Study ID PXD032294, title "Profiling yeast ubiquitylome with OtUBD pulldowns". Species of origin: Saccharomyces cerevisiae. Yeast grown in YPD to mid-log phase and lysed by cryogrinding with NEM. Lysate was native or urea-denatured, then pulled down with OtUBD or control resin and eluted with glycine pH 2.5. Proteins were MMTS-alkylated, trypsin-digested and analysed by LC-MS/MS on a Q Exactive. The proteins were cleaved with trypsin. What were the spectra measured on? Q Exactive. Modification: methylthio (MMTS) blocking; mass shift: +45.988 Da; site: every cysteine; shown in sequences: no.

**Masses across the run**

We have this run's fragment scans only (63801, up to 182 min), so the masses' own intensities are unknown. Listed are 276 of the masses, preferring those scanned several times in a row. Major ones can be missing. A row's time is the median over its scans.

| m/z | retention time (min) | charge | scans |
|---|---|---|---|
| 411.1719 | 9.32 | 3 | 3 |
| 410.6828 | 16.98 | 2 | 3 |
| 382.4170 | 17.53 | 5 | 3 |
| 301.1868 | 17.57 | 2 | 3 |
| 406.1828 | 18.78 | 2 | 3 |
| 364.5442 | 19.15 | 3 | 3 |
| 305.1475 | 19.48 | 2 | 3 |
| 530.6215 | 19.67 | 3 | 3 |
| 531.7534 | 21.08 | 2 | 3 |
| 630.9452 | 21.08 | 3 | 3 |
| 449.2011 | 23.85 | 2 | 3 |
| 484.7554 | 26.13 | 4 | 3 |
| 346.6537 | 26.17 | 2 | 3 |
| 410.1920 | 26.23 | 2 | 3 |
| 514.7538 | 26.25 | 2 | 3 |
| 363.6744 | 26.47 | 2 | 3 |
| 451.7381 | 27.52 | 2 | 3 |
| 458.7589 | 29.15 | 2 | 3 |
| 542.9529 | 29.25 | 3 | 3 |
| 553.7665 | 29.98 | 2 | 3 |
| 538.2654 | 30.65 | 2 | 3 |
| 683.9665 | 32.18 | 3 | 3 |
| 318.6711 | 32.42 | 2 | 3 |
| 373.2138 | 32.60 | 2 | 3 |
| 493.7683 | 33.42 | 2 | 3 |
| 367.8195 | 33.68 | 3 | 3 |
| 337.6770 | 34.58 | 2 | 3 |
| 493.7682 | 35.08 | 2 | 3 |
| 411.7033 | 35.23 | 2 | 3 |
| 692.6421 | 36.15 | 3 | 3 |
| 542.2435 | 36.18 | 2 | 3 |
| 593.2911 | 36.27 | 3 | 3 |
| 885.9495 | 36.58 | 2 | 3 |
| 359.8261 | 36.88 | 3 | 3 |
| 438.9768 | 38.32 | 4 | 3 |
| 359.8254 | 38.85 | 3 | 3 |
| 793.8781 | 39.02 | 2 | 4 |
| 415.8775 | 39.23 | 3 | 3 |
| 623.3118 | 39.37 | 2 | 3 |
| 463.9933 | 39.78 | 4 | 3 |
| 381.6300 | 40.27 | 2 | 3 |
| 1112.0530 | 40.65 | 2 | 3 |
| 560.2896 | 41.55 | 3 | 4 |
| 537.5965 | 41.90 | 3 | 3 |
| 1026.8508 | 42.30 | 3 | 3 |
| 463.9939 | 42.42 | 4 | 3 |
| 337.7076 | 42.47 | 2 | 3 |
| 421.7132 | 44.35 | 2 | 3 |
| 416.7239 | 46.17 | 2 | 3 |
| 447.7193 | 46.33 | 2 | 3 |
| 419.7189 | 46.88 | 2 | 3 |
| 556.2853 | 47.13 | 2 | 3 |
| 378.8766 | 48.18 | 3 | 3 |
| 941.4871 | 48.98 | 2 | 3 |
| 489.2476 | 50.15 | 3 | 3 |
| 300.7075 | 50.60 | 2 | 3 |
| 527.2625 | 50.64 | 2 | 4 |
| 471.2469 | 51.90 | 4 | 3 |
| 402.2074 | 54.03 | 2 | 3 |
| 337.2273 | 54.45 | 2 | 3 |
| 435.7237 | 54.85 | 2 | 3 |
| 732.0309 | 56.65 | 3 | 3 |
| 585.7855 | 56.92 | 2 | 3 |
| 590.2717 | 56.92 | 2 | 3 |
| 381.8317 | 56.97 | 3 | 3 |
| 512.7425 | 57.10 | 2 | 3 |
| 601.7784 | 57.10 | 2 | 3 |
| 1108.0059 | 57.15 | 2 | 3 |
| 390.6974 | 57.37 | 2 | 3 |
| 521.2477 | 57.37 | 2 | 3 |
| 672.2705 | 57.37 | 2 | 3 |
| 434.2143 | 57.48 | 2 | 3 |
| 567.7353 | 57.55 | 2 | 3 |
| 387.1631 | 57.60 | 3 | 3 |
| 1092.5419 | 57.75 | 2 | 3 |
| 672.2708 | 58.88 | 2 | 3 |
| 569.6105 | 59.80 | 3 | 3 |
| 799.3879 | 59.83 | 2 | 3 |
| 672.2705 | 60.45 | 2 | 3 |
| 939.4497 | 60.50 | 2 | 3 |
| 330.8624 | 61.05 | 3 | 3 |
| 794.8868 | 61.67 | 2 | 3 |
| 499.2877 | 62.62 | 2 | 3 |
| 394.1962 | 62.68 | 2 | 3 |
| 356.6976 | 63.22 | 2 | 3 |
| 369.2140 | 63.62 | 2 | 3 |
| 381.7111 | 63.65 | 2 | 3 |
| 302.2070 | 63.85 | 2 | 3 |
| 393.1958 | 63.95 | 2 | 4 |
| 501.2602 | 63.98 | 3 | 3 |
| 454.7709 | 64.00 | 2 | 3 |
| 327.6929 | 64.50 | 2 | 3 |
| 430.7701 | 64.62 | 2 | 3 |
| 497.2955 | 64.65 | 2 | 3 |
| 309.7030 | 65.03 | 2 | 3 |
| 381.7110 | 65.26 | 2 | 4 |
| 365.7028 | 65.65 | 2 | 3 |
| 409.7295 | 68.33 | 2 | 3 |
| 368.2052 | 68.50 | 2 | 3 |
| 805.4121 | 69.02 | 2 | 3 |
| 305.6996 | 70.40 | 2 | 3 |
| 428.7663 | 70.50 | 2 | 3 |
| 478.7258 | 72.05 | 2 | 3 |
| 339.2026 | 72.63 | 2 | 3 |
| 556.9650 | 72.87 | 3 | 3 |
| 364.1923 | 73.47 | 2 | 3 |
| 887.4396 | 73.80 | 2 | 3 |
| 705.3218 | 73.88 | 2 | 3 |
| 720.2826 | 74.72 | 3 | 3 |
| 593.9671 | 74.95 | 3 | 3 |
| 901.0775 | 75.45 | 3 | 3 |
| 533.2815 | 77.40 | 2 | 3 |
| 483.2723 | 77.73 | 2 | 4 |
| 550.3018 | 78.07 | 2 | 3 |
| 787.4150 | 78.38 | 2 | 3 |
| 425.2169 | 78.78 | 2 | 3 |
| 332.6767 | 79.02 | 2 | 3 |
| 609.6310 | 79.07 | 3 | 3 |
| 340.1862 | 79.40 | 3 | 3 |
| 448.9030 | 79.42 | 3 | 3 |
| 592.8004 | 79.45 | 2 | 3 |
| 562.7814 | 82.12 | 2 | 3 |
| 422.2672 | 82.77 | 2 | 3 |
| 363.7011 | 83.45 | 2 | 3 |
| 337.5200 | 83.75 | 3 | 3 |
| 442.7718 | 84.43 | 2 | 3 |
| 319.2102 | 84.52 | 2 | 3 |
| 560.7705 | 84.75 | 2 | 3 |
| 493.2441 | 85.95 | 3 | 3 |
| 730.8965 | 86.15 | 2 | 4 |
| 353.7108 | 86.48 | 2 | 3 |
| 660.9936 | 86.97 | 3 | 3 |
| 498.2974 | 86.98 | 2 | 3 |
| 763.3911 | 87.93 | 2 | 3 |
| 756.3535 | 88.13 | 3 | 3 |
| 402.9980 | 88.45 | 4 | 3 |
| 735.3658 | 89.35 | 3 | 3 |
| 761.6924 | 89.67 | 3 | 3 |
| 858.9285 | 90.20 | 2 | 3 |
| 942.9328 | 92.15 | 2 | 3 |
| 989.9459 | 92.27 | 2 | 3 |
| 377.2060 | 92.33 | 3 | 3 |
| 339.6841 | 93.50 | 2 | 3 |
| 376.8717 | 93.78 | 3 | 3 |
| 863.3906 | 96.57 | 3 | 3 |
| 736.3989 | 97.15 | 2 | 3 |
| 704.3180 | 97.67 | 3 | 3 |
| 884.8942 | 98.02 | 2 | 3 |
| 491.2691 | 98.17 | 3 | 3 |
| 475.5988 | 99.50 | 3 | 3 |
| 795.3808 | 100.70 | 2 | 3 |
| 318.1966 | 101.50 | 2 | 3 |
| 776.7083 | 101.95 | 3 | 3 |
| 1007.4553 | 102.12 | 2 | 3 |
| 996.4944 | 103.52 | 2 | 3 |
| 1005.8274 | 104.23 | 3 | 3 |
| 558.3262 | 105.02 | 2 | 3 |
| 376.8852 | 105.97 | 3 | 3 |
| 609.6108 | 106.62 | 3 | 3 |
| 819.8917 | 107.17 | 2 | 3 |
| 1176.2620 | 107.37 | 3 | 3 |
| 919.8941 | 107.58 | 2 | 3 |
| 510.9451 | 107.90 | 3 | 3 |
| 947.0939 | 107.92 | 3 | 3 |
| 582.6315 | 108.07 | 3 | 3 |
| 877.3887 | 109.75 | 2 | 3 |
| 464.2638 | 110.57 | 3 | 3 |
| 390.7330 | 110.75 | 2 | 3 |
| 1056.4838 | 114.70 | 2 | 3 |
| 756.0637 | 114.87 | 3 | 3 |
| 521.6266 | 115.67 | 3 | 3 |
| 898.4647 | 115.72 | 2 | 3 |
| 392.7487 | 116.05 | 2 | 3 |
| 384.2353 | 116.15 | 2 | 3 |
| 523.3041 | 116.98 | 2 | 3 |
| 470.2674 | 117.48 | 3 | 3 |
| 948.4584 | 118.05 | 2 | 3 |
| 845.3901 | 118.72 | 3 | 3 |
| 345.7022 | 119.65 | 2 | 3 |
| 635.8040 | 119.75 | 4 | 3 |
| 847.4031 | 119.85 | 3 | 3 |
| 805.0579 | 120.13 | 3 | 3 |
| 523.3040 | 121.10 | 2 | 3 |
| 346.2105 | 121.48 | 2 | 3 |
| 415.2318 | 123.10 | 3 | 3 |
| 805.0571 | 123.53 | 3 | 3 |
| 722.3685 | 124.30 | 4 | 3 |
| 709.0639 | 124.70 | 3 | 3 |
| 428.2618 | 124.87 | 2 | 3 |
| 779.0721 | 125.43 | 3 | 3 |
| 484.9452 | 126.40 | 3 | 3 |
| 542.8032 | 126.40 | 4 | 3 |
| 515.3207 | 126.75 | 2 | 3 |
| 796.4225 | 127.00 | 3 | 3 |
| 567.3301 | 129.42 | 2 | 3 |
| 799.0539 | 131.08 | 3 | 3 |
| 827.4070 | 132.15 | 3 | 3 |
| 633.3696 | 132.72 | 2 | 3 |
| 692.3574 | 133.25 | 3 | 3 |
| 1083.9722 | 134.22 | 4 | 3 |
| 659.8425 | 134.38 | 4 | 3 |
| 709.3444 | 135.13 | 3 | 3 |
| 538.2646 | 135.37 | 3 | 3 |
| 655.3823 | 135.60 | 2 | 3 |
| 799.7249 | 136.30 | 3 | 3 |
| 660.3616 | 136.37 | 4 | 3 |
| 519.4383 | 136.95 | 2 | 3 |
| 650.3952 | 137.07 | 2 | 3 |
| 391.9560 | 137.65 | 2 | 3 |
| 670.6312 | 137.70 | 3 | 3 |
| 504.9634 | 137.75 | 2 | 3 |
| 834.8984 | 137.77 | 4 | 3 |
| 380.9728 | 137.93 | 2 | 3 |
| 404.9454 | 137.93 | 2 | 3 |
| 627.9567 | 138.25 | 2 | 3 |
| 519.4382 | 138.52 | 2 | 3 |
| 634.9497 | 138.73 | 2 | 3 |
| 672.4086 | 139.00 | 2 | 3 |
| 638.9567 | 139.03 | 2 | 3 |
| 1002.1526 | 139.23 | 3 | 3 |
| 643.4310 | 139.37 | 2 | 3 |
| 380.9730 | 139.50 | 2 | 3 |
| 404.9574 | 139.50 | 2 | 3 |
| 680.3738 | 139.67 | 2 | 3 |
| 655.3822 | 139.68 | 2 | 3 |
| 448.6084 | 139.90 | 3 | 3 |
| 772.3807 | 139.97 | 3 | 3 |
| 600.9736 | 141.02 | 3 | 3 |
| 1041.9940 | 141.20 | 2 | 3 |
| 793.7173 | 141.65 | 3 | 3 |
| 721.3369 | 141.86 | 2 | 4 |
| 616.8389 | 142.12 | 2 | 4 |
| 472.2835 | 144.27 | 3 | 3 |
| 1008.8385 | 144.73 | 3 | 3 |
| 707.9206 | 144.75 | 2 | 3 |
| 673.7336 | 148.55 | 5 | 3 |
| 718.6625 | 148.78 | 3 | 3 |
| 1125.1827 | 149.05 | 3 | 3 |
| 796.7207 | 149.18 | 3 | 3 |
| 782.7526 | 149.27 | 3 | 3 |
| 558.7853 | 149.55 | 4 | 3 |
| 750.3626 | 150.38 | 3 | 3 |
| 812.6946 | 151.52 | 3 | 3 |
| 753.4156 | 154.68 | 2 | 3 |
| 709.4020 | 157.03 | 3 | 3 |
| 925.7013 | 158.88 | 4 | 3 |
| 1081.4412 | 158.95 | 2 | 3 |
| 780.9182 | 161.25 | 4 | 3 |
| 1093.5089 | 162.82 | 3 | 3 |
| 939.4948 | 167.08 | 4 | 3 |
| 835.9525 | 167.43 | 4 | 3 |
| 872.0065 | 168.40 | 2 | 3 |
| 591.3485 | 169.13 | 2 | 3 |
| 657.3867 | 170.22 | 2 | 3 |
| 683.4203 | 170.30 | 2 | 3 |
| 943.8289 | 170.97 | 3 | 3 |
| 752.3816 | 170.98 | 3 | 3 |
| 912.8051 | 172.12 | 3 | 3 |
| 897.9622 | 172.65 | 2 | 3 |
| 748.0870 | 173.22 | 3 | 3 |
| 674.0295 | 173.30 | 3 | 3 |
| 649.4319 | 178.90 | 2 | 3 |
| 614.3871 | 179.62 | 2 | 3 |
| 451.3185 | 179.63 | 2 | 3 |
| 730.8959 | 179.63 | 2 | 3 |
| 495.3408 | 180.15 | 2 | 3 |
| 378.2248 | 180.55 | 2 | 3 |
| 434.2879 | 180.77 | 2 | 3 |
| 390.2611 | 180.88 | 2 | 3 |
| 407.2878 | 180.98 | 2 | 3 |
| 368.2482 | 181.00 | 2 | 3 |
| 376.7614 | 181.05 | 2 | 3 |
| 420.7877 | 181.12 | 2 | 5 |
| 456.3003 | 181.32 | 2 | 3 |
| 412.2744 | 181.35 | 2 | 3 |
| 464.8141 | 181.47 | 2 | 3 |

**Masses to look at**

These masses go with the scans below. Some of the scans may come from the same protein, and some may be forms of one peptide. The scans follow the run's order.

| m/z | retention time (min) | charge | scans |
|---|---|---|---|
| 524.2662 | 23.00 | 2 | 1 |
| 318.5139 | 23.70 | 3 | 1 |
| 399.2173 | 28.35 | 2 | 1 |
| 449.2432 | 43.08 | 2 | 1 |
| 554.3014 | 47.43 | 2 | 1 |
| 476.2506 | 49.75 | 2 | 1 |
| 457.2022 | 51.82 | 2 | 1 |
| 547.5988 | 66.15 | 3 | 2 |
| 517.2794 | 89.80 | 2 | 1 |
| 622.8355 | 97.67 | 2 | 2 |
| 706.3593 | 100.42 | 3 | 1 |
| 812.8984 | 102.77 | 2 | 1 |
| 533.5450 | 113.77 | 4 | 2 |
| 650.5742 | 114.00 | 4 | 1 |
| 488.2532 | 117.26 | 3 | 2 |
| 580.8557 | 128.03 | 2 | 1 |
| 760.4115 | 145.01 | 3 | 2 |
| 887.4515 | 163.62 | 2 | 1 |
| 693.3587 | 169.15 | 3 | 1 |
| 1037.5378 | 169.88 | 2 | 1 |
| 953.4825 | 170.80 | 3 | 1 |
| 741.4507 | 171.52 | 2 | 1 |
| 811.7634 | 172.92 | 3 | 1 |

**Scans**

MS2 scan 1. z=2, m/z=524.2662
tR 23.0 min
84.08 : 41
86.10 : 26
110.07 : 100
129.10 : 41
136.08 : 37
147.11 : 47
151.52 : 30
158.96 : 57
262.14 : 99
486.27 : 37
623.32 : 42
Explained peaks: 147.11 is y1, 262.14 is y2, 486.27 is b4, 623.32 is b5, 129.10 is y1-18, 84.08 is immonium K-17, 86.10 is immonium L/I, 110.07 is immonium H, 136.08 is immonium Y
Interpretation: RSLEHYDK (near certain)
Source protein: Eukaryotic translation initiation factor 3 subunit C (NIP1, P32497)

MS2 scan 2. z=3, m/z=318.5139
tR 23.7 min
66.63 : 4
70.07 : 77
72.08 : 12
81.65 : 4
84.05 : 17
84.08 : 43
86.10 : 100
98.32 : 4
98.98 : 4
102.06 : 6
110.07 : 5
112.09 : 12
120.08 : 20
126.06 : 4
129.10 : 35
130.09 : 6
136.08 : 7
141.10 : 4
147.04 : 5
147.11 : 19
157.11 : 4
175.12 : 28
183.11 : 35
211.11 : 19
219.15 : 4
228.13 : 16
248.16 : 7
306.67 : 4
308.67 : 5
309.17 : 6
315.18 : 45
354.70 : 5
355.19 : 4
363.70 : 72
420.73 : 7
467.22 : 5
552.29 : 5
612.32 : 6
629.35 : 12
Explained peaks: 175.12 is y1, 629.35 is y5, 315.18 is y5(2+), 363.70 is y6(2+), 420.73 is y7(2+), 228.13 is b2, 157.11 is y1-18, 612.32 is y5-17, 306.67 is y5-17(2+), 354.70 is y6-18(2+), 211.11 is b2-17, 552.29 is internal PPSNR, 70.07 is immonium P, 86.10 is immonium L/I, 112.09 is immonium R-17
Interpretation: LNPPSNRR (near certain)
Source protein: Eukaryotic translation initiation factor 3 subunit C (NIP1, P32497)

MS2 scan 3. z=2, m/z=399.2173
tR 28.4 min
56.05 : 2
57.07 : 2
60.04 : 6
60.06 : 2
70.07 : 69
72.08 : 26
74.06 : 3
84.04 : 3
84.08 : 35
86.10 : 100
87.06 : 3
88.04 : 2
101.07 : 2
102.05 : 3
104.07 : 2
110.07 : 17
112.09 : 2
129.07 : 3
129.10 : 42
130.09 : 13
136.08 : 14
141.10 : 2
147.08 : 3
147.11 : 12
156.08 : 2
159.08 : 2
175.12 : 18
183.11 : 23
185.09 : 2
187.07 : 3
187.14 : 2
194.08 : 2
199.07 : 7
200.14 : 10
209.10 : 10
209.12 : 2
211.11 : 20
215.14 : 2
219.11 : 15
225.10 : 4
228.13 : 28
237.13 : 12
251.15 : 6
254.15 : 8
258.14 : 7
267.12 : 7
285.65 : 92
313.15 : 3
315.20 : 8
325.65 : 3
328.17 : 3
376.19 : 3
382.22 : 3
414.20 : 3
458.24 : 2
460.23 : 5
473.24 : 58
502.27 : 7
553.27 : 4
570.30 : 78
Against scan 2, the neutral mass is about 156.10 Da lighter. Recurring here: that scan's b2 and y1. Shifted by that mass, divided by the ion's charge: that scan's y5 to 473.24 (y4 here), y5(2+) to 237.13 (y4(2+) here), y6(2+) to 285.65 (y5(2+) here).
Explained peaks: 175.12 is y1, 376.19 is y3, 473.24 is y4, 237.13 is y4(2+), 570.30 is y5, 285.65 is y5(2+), 228.13 is b2, 553.27 is y5-17, 211.11 is b2-17, 200.14 is a2, 185.09 is internal PS, 60.04 is immonium S, 70.07 is immonium P, 86.10 is immonium L/I, 87.06 is immonium N, 112.09 is immonium R-17
Interpretation: LNPPSNR (very likely)
Source protein: Eukaryotic translation initiation factor 3 subunit C (NIP1, P32497)

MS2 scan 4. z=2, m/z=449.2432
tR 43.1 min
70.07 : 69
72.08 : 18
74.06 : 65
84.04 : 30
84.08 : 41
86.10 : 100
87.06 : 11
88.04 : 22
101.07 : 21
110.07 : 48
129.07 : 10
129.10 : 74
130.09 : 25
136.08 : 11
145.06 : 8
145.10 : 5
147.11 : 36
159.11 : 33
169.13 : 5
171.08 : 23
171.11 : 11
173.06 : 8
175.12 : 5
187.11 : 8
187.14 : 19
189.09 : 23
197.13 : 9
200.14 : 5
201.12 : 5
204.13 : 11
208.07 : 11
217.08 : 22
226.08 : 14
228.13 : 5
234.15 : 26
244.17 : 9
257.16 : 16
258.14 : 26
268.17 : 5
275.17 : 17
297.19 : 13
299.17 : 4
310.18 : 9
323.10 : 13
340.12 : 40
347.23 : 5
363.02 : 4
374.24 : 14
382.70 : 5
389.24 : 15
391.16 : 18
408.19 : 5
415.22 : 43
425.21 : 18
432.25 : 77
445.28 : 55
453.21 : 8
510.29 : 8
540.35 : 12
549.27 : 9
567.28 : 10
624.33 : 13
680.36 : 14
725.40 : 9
Explained peaks: 147.11 is y1, 275.17 is y2, 374.24 is y3, 445.28 is y4, 226.08 is b2, 340.12 is b3, 453.21 is b4, 129.10 is y1-18, 130.09 is y1-17, 257.16 is y2-18, 258.14 is y2-17, 208.07 is b2-18, 323.10 is b3-17, 84.04 is a1, 425.21 is a4, 299.17 is internal NIA, 72.08 is immonium V, 84.08 is immonium K-17, 86.10 is immonium L/I, 87.06 is immonium N, 101.07 is immonium Q
Interpretation: [Gln->pyro-Glu]-QNNIAVQK (near certain)
Source protein: Eukaryotic translation initiation factor 3 subunit C (NIP1, P32497)

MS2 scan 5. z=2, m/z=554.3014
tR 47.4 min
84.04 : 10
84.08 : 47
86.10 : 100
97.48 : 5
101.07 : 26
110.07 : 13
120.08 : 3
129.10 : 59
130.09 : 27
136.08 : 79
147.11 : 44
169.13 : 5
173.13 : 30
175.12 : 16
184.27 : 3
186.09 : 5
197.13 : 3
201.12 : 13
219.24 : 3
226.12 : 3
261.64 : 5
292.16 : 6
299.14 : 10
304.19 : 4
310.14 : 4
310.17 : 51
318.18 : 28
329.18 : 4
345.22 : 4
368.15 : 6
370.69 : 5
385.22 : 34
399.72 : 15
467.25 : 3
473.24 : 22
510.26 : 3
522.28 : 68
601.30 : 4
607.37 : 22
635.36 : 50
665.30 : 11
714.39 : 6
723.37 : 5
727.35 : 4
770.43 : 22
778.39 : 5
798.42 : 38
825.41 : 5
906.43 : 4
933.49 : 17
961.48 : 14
Explained peaks: 147.11 is y1, 310.17 is y2, 473.24 is y3, 723.37 is y5, 385.22 is b3, 522.28 is b4, 261.64 is b4(2+), 635.36 is b5, 318.18 is b5(2+), 798.42 is b6, 399.72 is b6(2+), 129.10 is y1-18, 130.09 is y1-17, 292.16 is y2-18, 933.49 is y7-18, 467.25 is y7-18(2+), 607.37 is a5, 770.43 is a6, 84.08 is immonium K-17, 86.10 is immonium L/I, 110.07 is immonium H, 136.08 is immonium Y
Interpretation: RLDHIYYK (near certain)
Source protein: Eukaryotic translation initiation factor 3 subunit C (NIP1, P32497)

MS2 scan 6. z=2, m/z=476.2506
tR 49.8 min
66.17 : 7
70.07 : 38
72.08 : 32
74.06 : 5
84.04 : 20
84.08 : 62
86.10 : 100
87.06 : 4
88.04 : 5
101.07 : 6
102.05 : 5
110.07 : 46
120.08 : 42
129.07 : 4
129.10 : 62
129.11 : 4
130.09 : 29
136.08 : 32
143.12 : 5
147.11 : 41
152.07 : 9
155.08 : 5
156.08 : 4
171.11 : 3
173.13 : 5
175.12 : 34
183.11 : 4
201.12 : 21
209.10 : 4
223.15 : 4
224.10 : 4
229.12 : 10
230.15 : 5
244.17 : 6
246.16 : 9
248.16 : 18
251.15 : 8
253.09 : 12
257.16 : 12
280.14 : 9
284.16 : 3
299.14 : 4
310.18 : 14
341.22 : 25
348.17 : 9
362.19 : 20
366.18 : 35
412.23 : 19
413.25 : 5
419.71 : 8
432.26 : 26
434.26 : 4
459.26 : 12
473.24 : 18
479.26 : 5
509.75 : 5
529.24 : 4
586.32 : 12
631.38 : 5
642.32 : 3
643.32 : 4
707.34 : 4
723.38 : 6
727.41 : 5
Relative to scan 5, the neutral mass is about 156.10 Da lighter. The peaks in common include that scan's y1, y2, y3 and y5. Moved by the same mass: scan 5's b3 to 229.12 (b2 here), b4 to 366.18 (b3 here), b5 to 479.26 (b4 here), b6 to 642.32 (b5 here).
Explained peaks: 147.11 is y1, 310.18 is y2, 473.24 is y3, 586.32 is y4, 723.38 is y5, 362.19 is y5(2+), 419.71 is y6(2+), 229.12 is b2, 366.18 is b3, 479.26 is b4, 642.32 is b5, 129.10 is y1-18, 130.09 is y1-17, 348.17 is b3-18, 201.12 is a2, 223.15 is internal HI-28, 251.15 is internal HI, 253.09 is internal DH, 529.24 is internal DHIY, 84.08 is immonium K-17, 86.10 is immonium L/I, 88.04 is immonium D, 110.07 is immonium H, 136.08 is immonium Y
Interpretation: LDHIYYK (near certain)
Source protein: Eukaryotic translation initiation factor 3 subunit C (NIP1, P32497)

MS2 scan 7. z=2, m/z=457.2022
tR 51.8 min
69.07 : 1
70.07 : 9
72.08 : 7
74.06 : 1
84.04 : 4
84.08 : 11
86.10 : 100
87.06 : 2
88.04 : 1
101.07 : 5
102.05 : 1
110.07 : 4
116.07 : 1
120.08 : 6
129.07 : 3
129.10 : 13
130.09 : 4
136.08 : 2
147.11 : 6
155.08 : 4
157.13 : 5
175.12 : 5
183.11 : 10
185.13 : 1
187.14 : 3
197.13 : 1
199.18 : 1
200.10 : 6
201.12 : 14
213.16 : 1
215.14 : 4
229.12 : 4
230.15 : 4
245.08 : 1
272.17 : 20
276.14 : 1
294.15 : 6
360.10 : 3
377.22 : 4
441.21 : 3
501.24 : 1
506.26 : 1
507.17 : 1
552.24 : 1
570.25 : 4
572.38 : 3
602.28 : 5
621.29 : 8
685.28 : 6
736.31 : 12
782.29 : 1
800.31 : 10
Explained peaks: 147.11 is y1, 294.15 is y2, 441.21 is y3, 570.25 is y4, 685.28 is y5, 800.31 is y6, 229.12 is b2, 129.10 is y1-18, 130.09 is y1-17, 230.15 is y2-64, 276.14 is y2-18, 377.22 is y3-64, 506.26 is y4-64, 552.24 is y4-18, 621.29 is y5-64, 736.31 is y6-64, 782.29 is y6-18, 201.12 is a2, 245.08 is internal DE, 360.10 is internal DDE, 507.17 is internal DDEF, 84.04 is immonium E-18, 84.08 is immonium K-17, 86.10 is immonium L/I, 88.04 is immonium D, 102.05 is immonium E, 120.08 is immonium F
Interpretation: LDDEFM[Oxidation]K (near certain)
Source protein: Eukaryotic translation initiation factor 3 subunit C (NIP1, P32497)

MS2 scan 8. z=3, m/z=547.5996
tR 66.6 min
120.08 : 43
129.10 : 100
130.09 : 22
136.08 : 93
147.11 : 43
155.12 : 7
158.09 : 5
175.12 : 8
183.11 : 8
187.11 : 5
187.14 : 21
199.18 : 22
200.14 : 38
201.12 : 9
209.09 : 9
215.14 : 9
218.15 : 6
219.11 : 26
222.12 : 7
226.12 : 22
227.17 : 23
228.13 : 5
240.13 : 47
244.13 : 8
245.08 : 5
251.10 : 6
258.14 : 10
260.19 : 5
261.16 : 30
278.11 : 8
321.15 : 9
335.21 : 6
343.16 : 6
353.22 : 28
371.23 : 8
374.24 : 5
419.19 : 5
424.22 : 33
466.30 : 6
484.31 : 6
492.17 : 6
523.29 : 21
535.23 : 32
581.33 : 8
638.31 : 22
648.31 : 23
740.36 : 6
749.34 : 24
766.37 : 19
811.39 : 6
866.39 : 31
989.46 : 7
Explained peaks: 147.11 is y1, 261.16 is y2, 424.22 is y3, 523.29 is y4, 638.31 is y5, 766.37 is y6, 258.14 is b2, 371.23 is b3, 484.31 is b4, 129.10 is y1-18, 130.09 is y1-17, 244.13 is y2-17, 749.34 is y6-17, 240.13 is b2-18, 353.22 is b3-18, 466.30 is b4-18, 581.33 is b5-18, 199.18 is internal LL-28, 227.17 is internal LL, 245.08 is internal DE, 278.11 is internal YN, 343.16 is internal QDV, 136.08 is immonium Y
Interpretation: EKLLDEM[Oxidation]QDVYNK (near certain)
Source protein: Eukaryotic translation initiation factor 3 subunit C (NIP1, P32497)

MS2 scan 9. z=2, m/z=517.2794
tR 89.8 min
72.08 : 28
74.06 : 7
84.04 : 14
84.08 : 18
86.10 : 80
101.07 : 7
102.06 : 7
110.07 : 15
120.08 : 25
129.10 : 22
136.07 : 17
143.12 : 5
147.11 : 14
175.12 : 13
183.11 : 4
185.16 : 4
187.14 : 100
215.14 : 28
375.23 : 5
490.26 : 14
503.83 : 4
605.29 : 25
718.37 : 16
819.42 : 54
Explained peaks: 175.12 is y1, 375.23 is y3, 490.26 is y4, 605.29 is y5, 718.37 is y6, 819.42 is y7, 215.14 is b2, 74.06 is a1, 187.14 is a2, 86.10 is immonium L/I
Interpretation: TLTLDDISR (near certain)
Source protein: Rho-GTPase-activating protein LRG1 (LRG1, P35688)

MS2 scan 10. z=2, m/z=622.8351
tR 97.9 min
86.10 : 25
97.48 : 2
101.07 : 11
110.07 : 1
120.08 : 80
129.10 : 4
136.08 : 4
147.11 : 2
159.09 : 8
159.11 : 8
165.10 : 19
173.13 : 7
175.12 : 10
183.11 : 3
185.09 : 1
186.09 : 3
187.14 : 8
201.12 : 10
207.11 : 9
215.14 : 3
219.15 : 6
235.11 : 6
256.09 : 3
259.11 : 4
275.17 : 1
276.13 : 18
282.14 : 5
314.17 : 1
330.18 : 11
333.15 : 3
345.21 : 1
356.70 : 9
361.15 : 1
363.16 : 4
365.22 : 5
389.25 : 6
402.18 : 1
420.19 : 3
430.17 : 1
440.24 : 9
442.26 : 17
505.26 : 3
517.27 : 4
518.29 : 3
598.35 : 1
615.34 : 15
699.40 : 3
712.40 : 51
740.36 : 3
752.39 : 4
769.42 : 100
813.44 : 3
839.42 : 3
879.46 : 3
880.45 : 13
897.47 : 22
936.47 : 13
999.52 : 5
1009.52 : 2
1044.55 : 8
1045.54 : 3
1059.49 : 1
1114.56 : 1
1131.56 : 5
Explained peaks: 175.12 is y1, 389.25 is y3, 518.29 is y4, 615.34 is y5, 712.40 is y6, 356.70 is y6(2+), 769.42 is y7, 897.47 is y8, 1044.55 is y9, 201.12 is b2, 752.39 is y7-17, 879.46 is y8-18, 880.45 is y8-17, 440.24 is y8-18(2+), 1114.56 is y10-17, 183.11 is b2-18, 330.18 is b3-18, 173.13 is a2, 186.09 is internal QG, 187.14 is internal TL-28, 207.11 is internal SF-28, 215.14 is internal TL, 235.11 is internal SF, 276.13 is internal FQ, 333.15 is internal FQG, 363.16 is internal SFQ, 420.19 is internal SFQG, 86.10 is immonium L/I, 101.07 is immonium Q, 120.08 is immonium F
Interpretation: LSFQGPPETLR (near certain)
Source protein: Eukaryotic translation initiation factor 3 subunit C (NIP1, P32497)

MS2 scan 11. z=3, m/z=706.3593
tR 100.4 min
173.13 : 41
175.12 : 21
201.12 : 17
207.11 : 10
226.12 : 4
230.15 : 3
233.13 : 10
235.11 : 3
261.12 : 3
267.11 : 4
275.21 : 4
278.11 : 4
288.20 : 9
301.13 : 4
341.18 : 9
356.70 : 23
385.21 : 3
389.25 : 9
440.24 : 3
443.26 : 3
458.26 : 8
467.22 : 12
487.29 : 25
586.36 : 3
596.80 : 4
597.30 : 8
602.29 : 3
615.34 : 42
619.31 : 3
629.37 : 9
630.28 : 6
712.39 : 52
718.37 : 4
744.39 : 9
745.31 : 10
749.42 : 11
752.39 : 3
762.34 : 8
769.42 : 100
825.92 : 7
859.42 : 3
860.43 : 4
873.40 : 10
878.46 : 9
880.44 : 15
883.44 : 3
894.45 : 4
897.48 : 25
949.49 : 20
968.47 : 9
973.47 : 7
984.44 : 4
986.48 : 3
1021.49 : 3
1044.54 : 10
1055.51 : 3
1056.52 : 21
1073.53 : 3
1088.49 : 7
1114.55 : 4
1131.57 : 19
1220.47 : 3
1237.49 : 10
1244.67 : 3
Against scan 10, this peptide measures about 872.40 Da heavier. Recurring here: scan 10's y1, y3, y5, y6, y6(2+), y7, y8 and y9. Shifted by that mass: scan 10's b2 to 1073.53 (b9 here).
Explained peaks: 175.12 is y1, 288.20 is y2, 389.25 is y3, 615.34 is y5, 712.39 is y6, 356.70 is y6(2+), 769.42 is y7, 385.21 is y7(2+), 897.48 is y8, 1044.54 is y9, 1131.57 is y10, 1244.67 is y11, 744.39 is y13(2+), 825.92 is y14(2+), 894.45 is y15(2+), 201.12 is b2, 467.22 is b4, 630.28 is b5, 745.31 is b6, 873.40 is b7, 986.48 is b8, 1073.53 is b9, 752.39 is y7-17, 880.44 is y8-17, 440.24 is y8-18(2+), 1114.55 is y10-17, 968.47 is b8-18, 1055.51 is b9-18, 602.29 is b10-17(2+), 173.13 is a2, 207.11 is internal SF-28, 235.11 is internal SF, 267.11 is internal EH, 301.13 is internal HY
Interpretation: SLEHYDKLSFQGPPETLR (near certain)
Source protein: Eukaryotic translation initiation factor 3 subunit C (NIP1, P32497)

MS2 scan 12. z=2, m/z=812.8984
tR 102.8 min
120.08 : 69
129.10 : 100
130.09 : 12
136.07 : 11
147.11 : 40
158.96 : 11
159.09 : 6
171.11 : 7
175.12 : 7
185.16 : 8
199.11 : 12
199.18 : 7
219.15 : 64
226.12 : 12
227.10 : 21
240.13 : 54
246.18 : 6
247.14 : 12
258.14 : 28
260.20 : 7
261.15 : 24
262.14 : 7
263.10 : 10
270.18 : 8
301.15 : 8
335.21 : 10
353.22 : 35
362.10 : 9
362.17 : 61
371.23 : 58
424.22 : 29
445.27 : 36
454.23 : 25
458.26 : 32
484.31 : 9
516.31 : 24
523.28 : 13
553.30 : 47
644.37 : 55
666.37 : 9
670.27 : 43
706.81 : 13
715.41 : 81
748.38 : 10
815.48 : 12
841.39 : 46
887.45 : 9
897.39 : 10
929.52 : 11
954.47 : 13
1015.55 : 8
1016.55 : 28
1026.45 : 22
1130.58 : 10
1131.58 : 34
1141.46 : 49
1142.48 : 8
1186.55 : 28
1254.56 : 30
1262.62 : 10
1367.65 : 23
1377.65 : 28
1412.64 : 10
Against scan 8, this peptide measures about 15.99 Da lighter. Recurring here: that scan's b2, b3, b4, y1, y2, y3 and y4.
Explained peaks: 147.11 is y1, 261.15 is y2, 424.22 is y3, 523.28 is y4, 1026.45 is y8, 1141.46 is y9, 1254.56 is y10, 1367.65 is y11, 748.38 is y12(2+), 258.14 is b2, 371.23 is b3, 484.31 is b4, 129.10 is y1-18, 130.09 is y1-17, 240.13 is b2-18, 353.22 is b3-18, 136.07 is immonium Y
Interpretation: EKLLDEMQDVYNK (near certain)
Source protein: Eukaryotic translation initiation factor 3 subunit C (NIP1, P32497)

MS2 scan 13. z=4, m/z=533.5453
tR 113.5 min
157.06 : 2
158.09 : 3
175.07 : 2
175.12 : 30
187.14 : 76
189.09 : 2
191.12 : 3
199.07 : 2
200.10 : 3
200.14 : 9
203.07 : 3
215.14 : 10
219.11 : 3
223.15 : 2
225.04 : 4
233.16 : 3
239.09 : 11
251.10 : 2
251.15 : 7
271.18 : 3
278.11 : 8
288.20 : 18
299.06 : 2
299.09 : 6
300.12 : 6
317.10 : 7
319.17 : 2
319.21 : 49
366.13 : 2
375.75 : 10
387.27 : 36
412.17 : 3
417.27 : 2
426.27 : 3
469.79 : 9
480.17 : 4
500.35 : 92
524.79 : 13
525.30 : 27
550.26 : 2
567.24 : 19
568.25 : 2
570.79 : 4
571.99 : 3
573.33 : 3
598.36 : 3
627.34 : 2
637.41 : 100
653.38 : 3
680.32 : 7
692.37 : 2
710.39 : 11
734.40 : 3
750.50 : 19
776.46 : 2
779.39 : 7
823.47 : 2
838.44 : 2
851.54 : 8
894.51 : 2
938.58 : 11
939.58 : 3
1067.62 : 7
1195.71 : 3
Explained peaks: no assignments
Interpretation: not identified

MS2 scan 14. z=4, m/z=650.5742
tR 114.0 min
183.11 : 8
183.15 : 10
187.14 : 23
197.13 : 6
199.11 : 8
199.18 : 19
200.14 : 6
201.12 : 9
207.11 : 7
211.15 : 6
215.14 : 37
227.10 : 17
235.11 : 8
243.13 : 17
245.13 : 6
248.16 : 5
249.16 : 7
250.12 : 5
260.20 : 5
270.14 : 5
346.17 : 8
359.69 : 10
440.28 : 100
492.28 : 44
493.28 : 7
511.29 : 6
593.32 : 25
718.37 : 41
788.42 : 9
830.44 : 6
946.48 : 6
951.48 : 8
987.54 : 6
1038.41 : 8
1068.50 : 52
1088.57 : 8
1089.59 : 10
Explained peaks: 248.16 is y2, 492.28 is y4, 718.37 is y6, 359.69 is y6(2+), 946.48 is y8, 243.13 is b2, 215.14 is a2, 346.17 is internal PFT
Interpretation: IEGPEKVDYESKFEEVPEPFTK as its M+2 isotope (toss-up)
Source protein: Bifunctional purine biosynthesis protein ADE16 (ADE16, P54113), if the peptide is right

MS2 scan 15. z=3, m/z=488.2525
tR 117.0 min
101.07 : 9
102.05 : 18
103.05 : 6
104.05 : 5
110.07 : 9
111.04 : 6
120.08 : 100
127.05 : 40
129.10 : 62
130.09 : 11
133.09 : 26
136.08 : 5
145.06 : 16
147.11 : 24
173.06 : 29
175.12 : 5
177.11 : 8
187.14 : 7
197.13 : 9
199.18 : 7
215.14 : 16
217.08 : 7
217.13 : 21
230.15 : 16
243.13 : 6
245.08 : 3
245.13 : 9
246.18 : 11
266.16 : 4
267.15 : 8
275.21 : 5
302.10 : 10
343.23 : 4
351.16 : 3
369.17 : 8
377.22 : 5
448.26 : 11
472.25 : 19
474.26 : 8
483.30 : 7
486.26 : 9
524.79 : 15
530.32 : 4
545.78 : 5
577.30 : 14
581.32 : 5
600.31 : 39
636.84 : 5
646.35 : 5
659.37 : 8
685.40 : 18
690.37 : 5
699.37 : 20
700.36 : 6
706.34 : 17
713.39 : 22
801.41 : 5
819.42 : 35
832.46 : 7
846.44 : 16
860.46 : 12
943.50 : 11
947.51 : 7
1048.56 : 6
Explained peaks: 147.11 is y1, 246.18 is y2, 377.22 is y3, 448.26 is y4, 577.30 is y5, 706.34 is y6, 819.42 is y7, 947.51 is y8, 474.26 is y8(2+), 1048.56 is y9, 524.79 is y9(2+), 173.06 is b2, 302.10 is b3, 129.10 is y1-18, 130.09 is y1-17, 801.41 is y7-18, 636.84 is y11-18(2+), 145.06 is a2, 343.23 is internal ITK, 102.05 is immonium E, 104.05 is immonium M
Interpretation: GDEITKLEEAMVK (near certain)
Source protein: Eukaryotic translation initiation factor 3 subunit C (NIP1, P32497)

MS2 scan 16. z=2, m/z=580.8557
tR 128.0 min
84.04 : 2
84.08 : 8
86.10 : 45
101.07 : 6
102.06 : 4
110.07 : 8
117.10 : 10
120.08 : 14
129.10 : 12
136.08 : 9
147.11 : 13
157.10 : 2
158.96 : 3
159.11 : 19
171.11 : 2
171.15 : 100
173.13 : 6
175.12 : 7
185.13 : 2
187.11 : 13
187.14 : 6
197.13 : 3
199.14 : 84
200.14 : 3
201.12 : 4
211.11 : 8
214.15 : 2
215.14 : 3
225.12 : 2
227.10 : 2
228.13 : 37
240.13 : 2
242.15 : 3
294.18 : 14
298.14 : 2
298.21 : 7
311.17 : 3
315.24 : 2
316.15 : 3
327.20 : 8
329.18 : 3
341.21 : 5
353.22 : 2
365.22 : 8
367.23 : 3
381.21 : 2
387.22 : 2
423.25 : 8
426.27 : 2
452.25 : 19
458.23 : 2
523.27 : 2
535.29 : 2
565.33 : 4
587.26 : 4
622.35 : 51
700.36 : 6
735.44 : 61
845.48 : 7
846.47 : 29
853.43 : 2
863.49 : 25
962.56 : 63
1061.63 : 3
Explained peaks: 147.11 is y1, 294.18 is y2, 365.22 is y3, 452.25 is y4, 565.33 is y5, 622.35 is y6, 735.44 is y7, 863.49 is y8, 962.56 is y9, 1061.63 is y10, 199.14 is b2, 298.21 is b3, 426.27 is b4, 129.10 is y1-18, 845.48 is y8-18, 846.47 is y8-17, 423.25 is y8-18(2+), 171.15 is a2, 171.11 is internal LG, 173.13 is internal LS-28, 200.14 is internal VQ-28, 201.12 is internal LS, 214.15 is internal QL-28, 228.13 is internal VQ, 242.15 is internal QL, 327.20 is internal VVQ, 329.18 is internal GLSA, 341.21 is internal VQL, 84.04 is immonium Q-17, 84.08 is immonium K-17, 86.10 is immonium L/I, 101.07 is immonium Q, 120.08 is immonium F
Interpretation: VVVQLGLSAFK (near certain)
Source protein: Eukaryotic translation initiation factor 3 subunit C (NIP1, P32497)

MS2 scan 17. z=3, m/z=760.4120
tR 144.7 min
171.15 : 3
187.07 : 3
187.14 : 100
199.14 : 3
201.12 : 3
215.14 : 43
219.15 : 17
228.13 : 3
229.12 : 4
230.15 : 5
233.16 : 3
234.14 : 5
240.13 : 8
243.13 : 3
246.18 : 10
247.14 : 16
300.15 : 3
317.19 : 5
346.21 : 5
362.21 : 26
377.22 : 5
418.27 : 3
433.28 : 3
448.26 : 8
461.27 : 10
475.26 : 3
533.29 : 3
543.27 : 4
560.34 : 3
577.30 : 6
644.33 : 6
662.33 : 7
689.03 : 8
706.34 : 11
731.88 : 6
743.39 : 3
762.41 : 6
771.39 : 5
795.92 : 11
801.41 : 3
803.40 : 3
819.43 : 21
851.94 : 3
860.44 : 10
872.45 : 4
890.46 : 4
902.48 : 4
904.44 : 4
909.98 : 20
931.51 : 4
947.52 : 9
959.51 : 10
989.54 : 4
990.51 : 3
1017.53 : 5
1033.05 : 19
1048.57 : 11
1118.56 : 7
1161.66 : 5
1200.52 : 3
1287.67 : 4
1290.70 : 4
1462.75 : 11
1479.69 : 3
Compared with scan 15, the neutral mass is about 816.48 Da heavier. The peaks in common include that scan's y2, y3, y4, y5, y6, y7, y8 and y9. Moved by the same mass: scan 15's b2 to 989.54 (b9 here), b3 to 1118.56 (b10 here).
Explained peaks: 246.18 is y2, 377.22 is y3, 448.26 is y4, 577.30 is y5, 706.34 is y6, 819.43 is y7, 947.52 is y8, 1048.57 is y9, 1161.66 is y10, 1290.70 is y11, 1462.75 is y13, 731.88 is y13(2+), 795.92 is y14(2+), 860.44 is y15(2+), 909.98 is y16(2+), 959.51 is y17(2+), 1033.05 is y18(2+), 689.03 is y18(3+), 215.14 is b2, 362.21 is b3, 461.27 is b4, 560.34 is b5, 989.54 is b9, 1118.56 is b10, 1017.53 is b18(2+), 801.41 is y7-18, 851.94 is y15-17(2+), 187.14 is a2, 433.28 is a4, 171.15 is internal VV-28, 199.14 is internal VV, 201.12 is internal VE-28, 219.15 is internal FV-28, 229.12 is internal VE, 230.15 is internal TK, 243.13 is internal EI, 247.14 is internal FV, 346.21 is internal FVV, 475.26 is internal FVVE
Interpretation: TIFVVEKGDEITKLEEAMVK (near certain)
Source protein: Eukaryotic translation initiation factor 3 subunit C (NIP1, P32497)

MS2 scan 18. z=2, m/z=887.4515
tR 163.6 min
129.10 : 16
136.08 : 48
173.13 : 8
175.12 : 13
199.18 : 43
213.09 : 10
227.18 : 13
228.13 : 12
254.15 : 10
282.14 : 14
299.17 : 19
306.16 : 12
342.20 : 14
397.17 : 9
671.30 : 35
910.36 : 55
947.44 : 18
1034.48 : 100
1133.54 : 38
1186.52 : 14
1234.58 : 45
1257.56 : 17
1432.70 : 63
Explained peaks: 175.12 is y1, 671.30 is y5, 947.44 is y7, 1034.48 is y8, 1133.54 is y9, 1234.58 is y10, 1432.70 is y12, 227.18 is b2, 342.20 is b3, 199.18 is a2, 213.09 is internal DP, 136.08 is immonium Y
Interpretation: LLDPTTVSYIFCISR (near certain)
Source protein: Proteasome subunit alpha type-1 (SCL1, P21243)

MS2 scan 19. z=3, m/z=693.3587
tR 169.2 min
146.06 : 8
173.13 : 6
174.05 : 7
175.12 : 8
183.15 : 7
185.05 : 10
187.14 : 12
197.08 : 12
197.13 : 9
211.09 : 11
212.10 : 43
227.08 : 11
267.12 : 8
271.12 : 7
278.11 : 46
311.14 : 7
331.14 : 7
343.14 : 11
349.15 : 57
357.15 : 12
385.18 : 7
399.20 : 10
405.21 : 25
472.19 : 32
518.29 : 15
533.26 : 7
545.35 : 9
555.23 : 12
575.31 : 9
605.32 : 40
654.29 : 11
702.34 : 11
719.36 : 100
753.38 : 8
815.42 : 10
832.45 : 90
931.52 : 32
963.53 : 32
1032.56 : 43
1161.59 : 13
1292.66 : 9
Explained peaks: 175.12 is y1, 405.21 is y3, 518.29 is y4, 605.32 is y5, 719.36 is y6, 832.45 is y7, 931.52 is y8, 1032.56 is y9, 1161.59 is y10, 1292.66 is y11, 278.11 is b2, 349.15 is b3, 575.31 is b5, 702.34 is y6-17, 815.42 is y7-17, 331.14 is b3-18, 212.10 is internal PN, 343.14 is internal PNM, 472.19 is internal PNME
Interpretation: SW[Trp->Kynurenin]ALLPNMETVLNSLTER (very likely)
Source protein: Eukaryotic translation initiation factor 3 subunit C (NIP1, P32497)

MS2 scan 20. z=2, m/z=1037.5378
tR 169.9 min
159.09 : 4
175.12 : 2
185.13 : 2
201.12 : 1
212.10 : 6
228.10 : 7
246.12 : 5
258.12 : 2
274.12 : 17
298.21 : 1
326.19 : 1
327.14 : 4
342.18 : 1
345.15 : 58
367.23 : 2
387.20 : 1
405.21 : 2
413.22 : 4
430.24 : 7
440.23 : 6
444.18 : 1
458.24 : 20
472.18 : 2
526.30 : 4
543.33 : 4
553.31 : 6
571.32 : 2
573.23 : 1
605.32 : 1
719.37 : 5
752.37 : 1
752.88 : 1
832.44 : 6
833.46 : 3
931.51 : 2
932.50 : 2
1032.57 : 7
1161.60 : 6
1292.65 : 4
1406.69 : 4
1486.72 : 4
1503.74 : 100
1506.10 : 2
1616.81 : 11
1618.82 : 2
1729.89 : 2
Compared with scan 19, this peptide measures about 3.99 Da lighter. The peaks in common include scan 19's y3, y5, y6, y7, y8, y9, y10 and y11. Moved by the same mass: that scan's b2 to 274.12, b3 to 345.15, b5 to 571.32.
Explained peaks: 175.12 is y1, 405.21 is y3, 605.32 is y5, 719.37 is y6, 832.44 is y7, 931.51 is y8, 1032.57 is y9, 1161.60 is y10, 1292.65 is y11, 1406.69 is y12, 1503.74 is y13, 752.37 is y13(2+), 1616.81 is y14, 1729.89 is y15, 274.12 is b2, 345.15 is b3, 458.24 is b4, 571.32 is b5, 387.20 is y3-18, 1486.72 is y13-17, 327.14 is b3-18, 440.23 is b4-18, 553.31 is b5-18, 246.12 is a2, 430.24 is a4, 543.33 is a5, 185.13 is internal AL, 201.12 is internal TV, 212.10 is internal PN, 258.12 is internal WA, 298.21 is internal ALL, 472.18 is internal PNME, 573.23 is internal PNMET, 159.09 is immonium W, 752.88 is y13(2+) 13C
Interpretation: SWALLPNMETVLNSLTER (near certain)
Source protein: Eukaryotic translation initiation factor 3 subunit C (NIP1, P32497)

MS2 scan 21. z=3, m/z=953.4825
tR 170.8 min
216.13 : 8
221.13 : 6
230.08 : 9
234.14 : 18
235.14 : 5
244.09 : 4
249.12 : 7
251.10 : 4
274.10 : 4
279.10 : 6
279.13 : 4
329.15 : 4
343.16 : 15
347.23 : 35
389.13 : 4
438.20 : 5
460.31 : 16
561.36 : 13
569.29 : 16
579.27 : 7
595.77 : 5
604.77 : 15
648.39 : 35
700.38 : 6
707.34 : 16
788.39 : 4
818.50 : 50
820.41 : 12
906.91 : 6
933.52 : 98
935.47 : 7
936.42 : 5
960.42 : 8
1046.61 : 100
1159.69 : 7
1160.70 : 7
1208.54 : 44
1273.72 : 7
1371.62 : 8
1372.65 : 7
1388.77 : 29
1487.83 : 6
Explained peaks: 234.14 is y2, 347.23 is y3, 460.31 is y4, 561.36 is y5, 648.39 is y6, 818.50 is y8, 933.52 is y9, 1046.61 is y10, 1159.69 is y11, 1273.72 is y12, 1388.77 is y13, 1487.83 is y14, 249.12 is b2, 579.27 is b5, 707.34 is b6, 820.41 is b7, 1208.54 is b11, 604.77 is b11(2+), 1371.62 is b12, 906.91 is b16(2+), 216.13 is y2-18, 595.77 is b11-18(2+), 221.13 is a2, 230.08 is internal DN, 244.09 is internal DQ, 251.10 is internal DY-28, 274.10 is internal DSA, 279.10 is internal DY, 329.15 is internal VDN, 343.16 is internal DNL, 389.13 is internal DSAD
Interpretation: FTSKDQLDSADYVDNLIDGLSTILSK (near certain)
Source protein: Eukaryotic translation initiation factor 3 subunit C (NIP1, P32497)

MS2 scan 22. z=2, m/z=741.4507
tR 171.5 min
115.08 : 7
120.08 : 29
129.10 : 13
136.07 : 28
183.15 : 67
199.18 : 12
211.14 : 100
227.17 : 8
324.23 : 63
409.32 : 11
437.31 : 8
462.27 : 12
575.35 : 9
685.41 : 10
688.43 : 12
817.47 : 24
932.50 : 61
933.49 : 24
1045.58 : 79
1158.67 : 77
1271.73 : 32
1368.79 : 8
Explained peaks: 462.27 is y4, 575.35 is y5, 688.43 is y6, 817.47 is y7, 932.50 is y8, 1045.58 is y9, 1158.67 is y10, 1271.73 is y11, 1368.79 is y12, 211.14 is b2, 324.23 is b3, 437.31 is b4, 183.15 is a2, 409.32 is a4, 199.18 is internal II-28, 227.17 is internal II
Interpretation: IPIIIDELISSLR (near certain)
Source protein: Rho-GTPase-activating protein LRG1 (LRG1, P35688)

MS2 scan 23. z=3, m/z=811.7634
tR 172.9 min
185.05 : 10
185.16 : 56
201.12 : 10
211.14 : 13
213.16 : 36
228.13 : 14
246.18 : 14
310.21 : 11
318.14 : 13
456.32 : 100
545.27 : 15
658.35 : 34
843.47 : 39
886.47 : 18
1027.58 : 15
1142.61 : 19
Explained peaks: 246.18 is y2, 456.32 is y4, 843.47 is y7, 1027.58 is y9, 1142.61 is y10, 213.16 is b2, 185.16 is a2, 211.14 is internal PL, 228.13 is internal IN, 310.21 is internal PLV, 318.14 is internal PGY, 545.27 is internal PGYIN
Interpretation: VLCGTPGYINLLDALNSWPLVK as its M+1 isotope (very likely)
Source protein: Bifunctional purine biosynthesis protein ADE16 (ADE16, P54113)

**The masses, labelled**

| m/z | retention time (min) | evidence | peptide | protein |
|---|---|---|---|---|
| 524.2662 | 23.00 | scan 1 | RSLEHYDK | NIP1 |
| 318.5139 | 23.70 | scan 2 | LNPPSNRR | NIP1 |
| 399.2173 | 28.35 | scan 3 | LNPPSNR | NIP1 |
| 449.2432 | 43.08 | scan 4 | [Gln->pyro-Glu]-QNNIAVQK | NIP1 |
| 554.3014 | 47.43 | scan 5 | RLDHIYYK | NIP1 |
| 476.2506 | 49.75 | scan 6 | LDHIYYK | NIP1 |
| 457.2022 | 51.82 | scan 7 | LDDEFM[Oxidation]K | NIP1 |
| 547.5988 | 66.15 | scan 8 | EKLLDEM[Oxidation]QDVYNK | NIP1 |
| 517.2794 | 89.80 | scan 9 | TLTLDDISR | LRG1 |
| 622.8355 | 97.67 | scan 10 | LSFQGPPETLR | NIP1 |
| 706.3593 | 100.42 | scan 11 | SLEHYDKLSFQGPPETLR | NIP1 |
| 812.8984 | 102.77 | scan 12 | EKLLDEMQDVYNK | NIP1 |
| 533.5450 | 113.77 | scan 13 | no label | - |
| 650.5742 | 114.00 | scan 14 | IEGPEKVDYESKFEEVPEPFTK as its M+2 isotope (uncertain) | ADE16, if the peptide is right |
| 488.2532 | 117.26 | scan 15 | GDEITKLEEAMVK | NIP1 |
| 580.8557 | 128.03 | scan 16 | VVVQLGLSAFK | NIP1 |
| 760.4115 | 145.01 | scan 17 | TIFVVEKGDEITKLEEAMVK | NIP1 |
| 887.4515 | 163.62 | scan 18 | LLDPTTVSYIFCISR | SCL1 |
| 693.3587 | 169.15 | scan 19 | SW[Trp->Kynurenin]ALLPNMETVLNSLTER | NIP1 |
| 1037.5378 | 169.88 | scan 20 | SWALLPNMETVLNSLTER | NIP1 |
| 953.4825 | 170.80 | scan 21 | FTSKDQLDSADYVDNLIDGLSTILSK | NIP1 |
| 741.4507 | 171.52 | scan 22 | IPIIIDELISSLR | LRG1 |
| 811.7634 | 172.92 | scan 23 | VLCGTPGYINLLDALNSWPLVK as its M+1 isotope | ADE16 |

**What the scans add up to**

- Scans 1, 2, 3, 4, 5, 6, 7, 8, 10, 11, 12, 15, 16, 17, 19, 20 and 21: 15 peptides of Eukaryotic translation initiation factor 3 subunit C (NIP1, P32497). These scans cover residues 117-129, 376-382, 436-443, 467-500, 546-556, 654-672, 699-716, 774-793 and 805-812 of its 812 residues.
- Scans 9 and 22: 2 peptides of Rho-GTPase-activating protein LRG1 (LRG1, P35688). These scans cover residues 609-617 and 754-766 of its 1017 residues.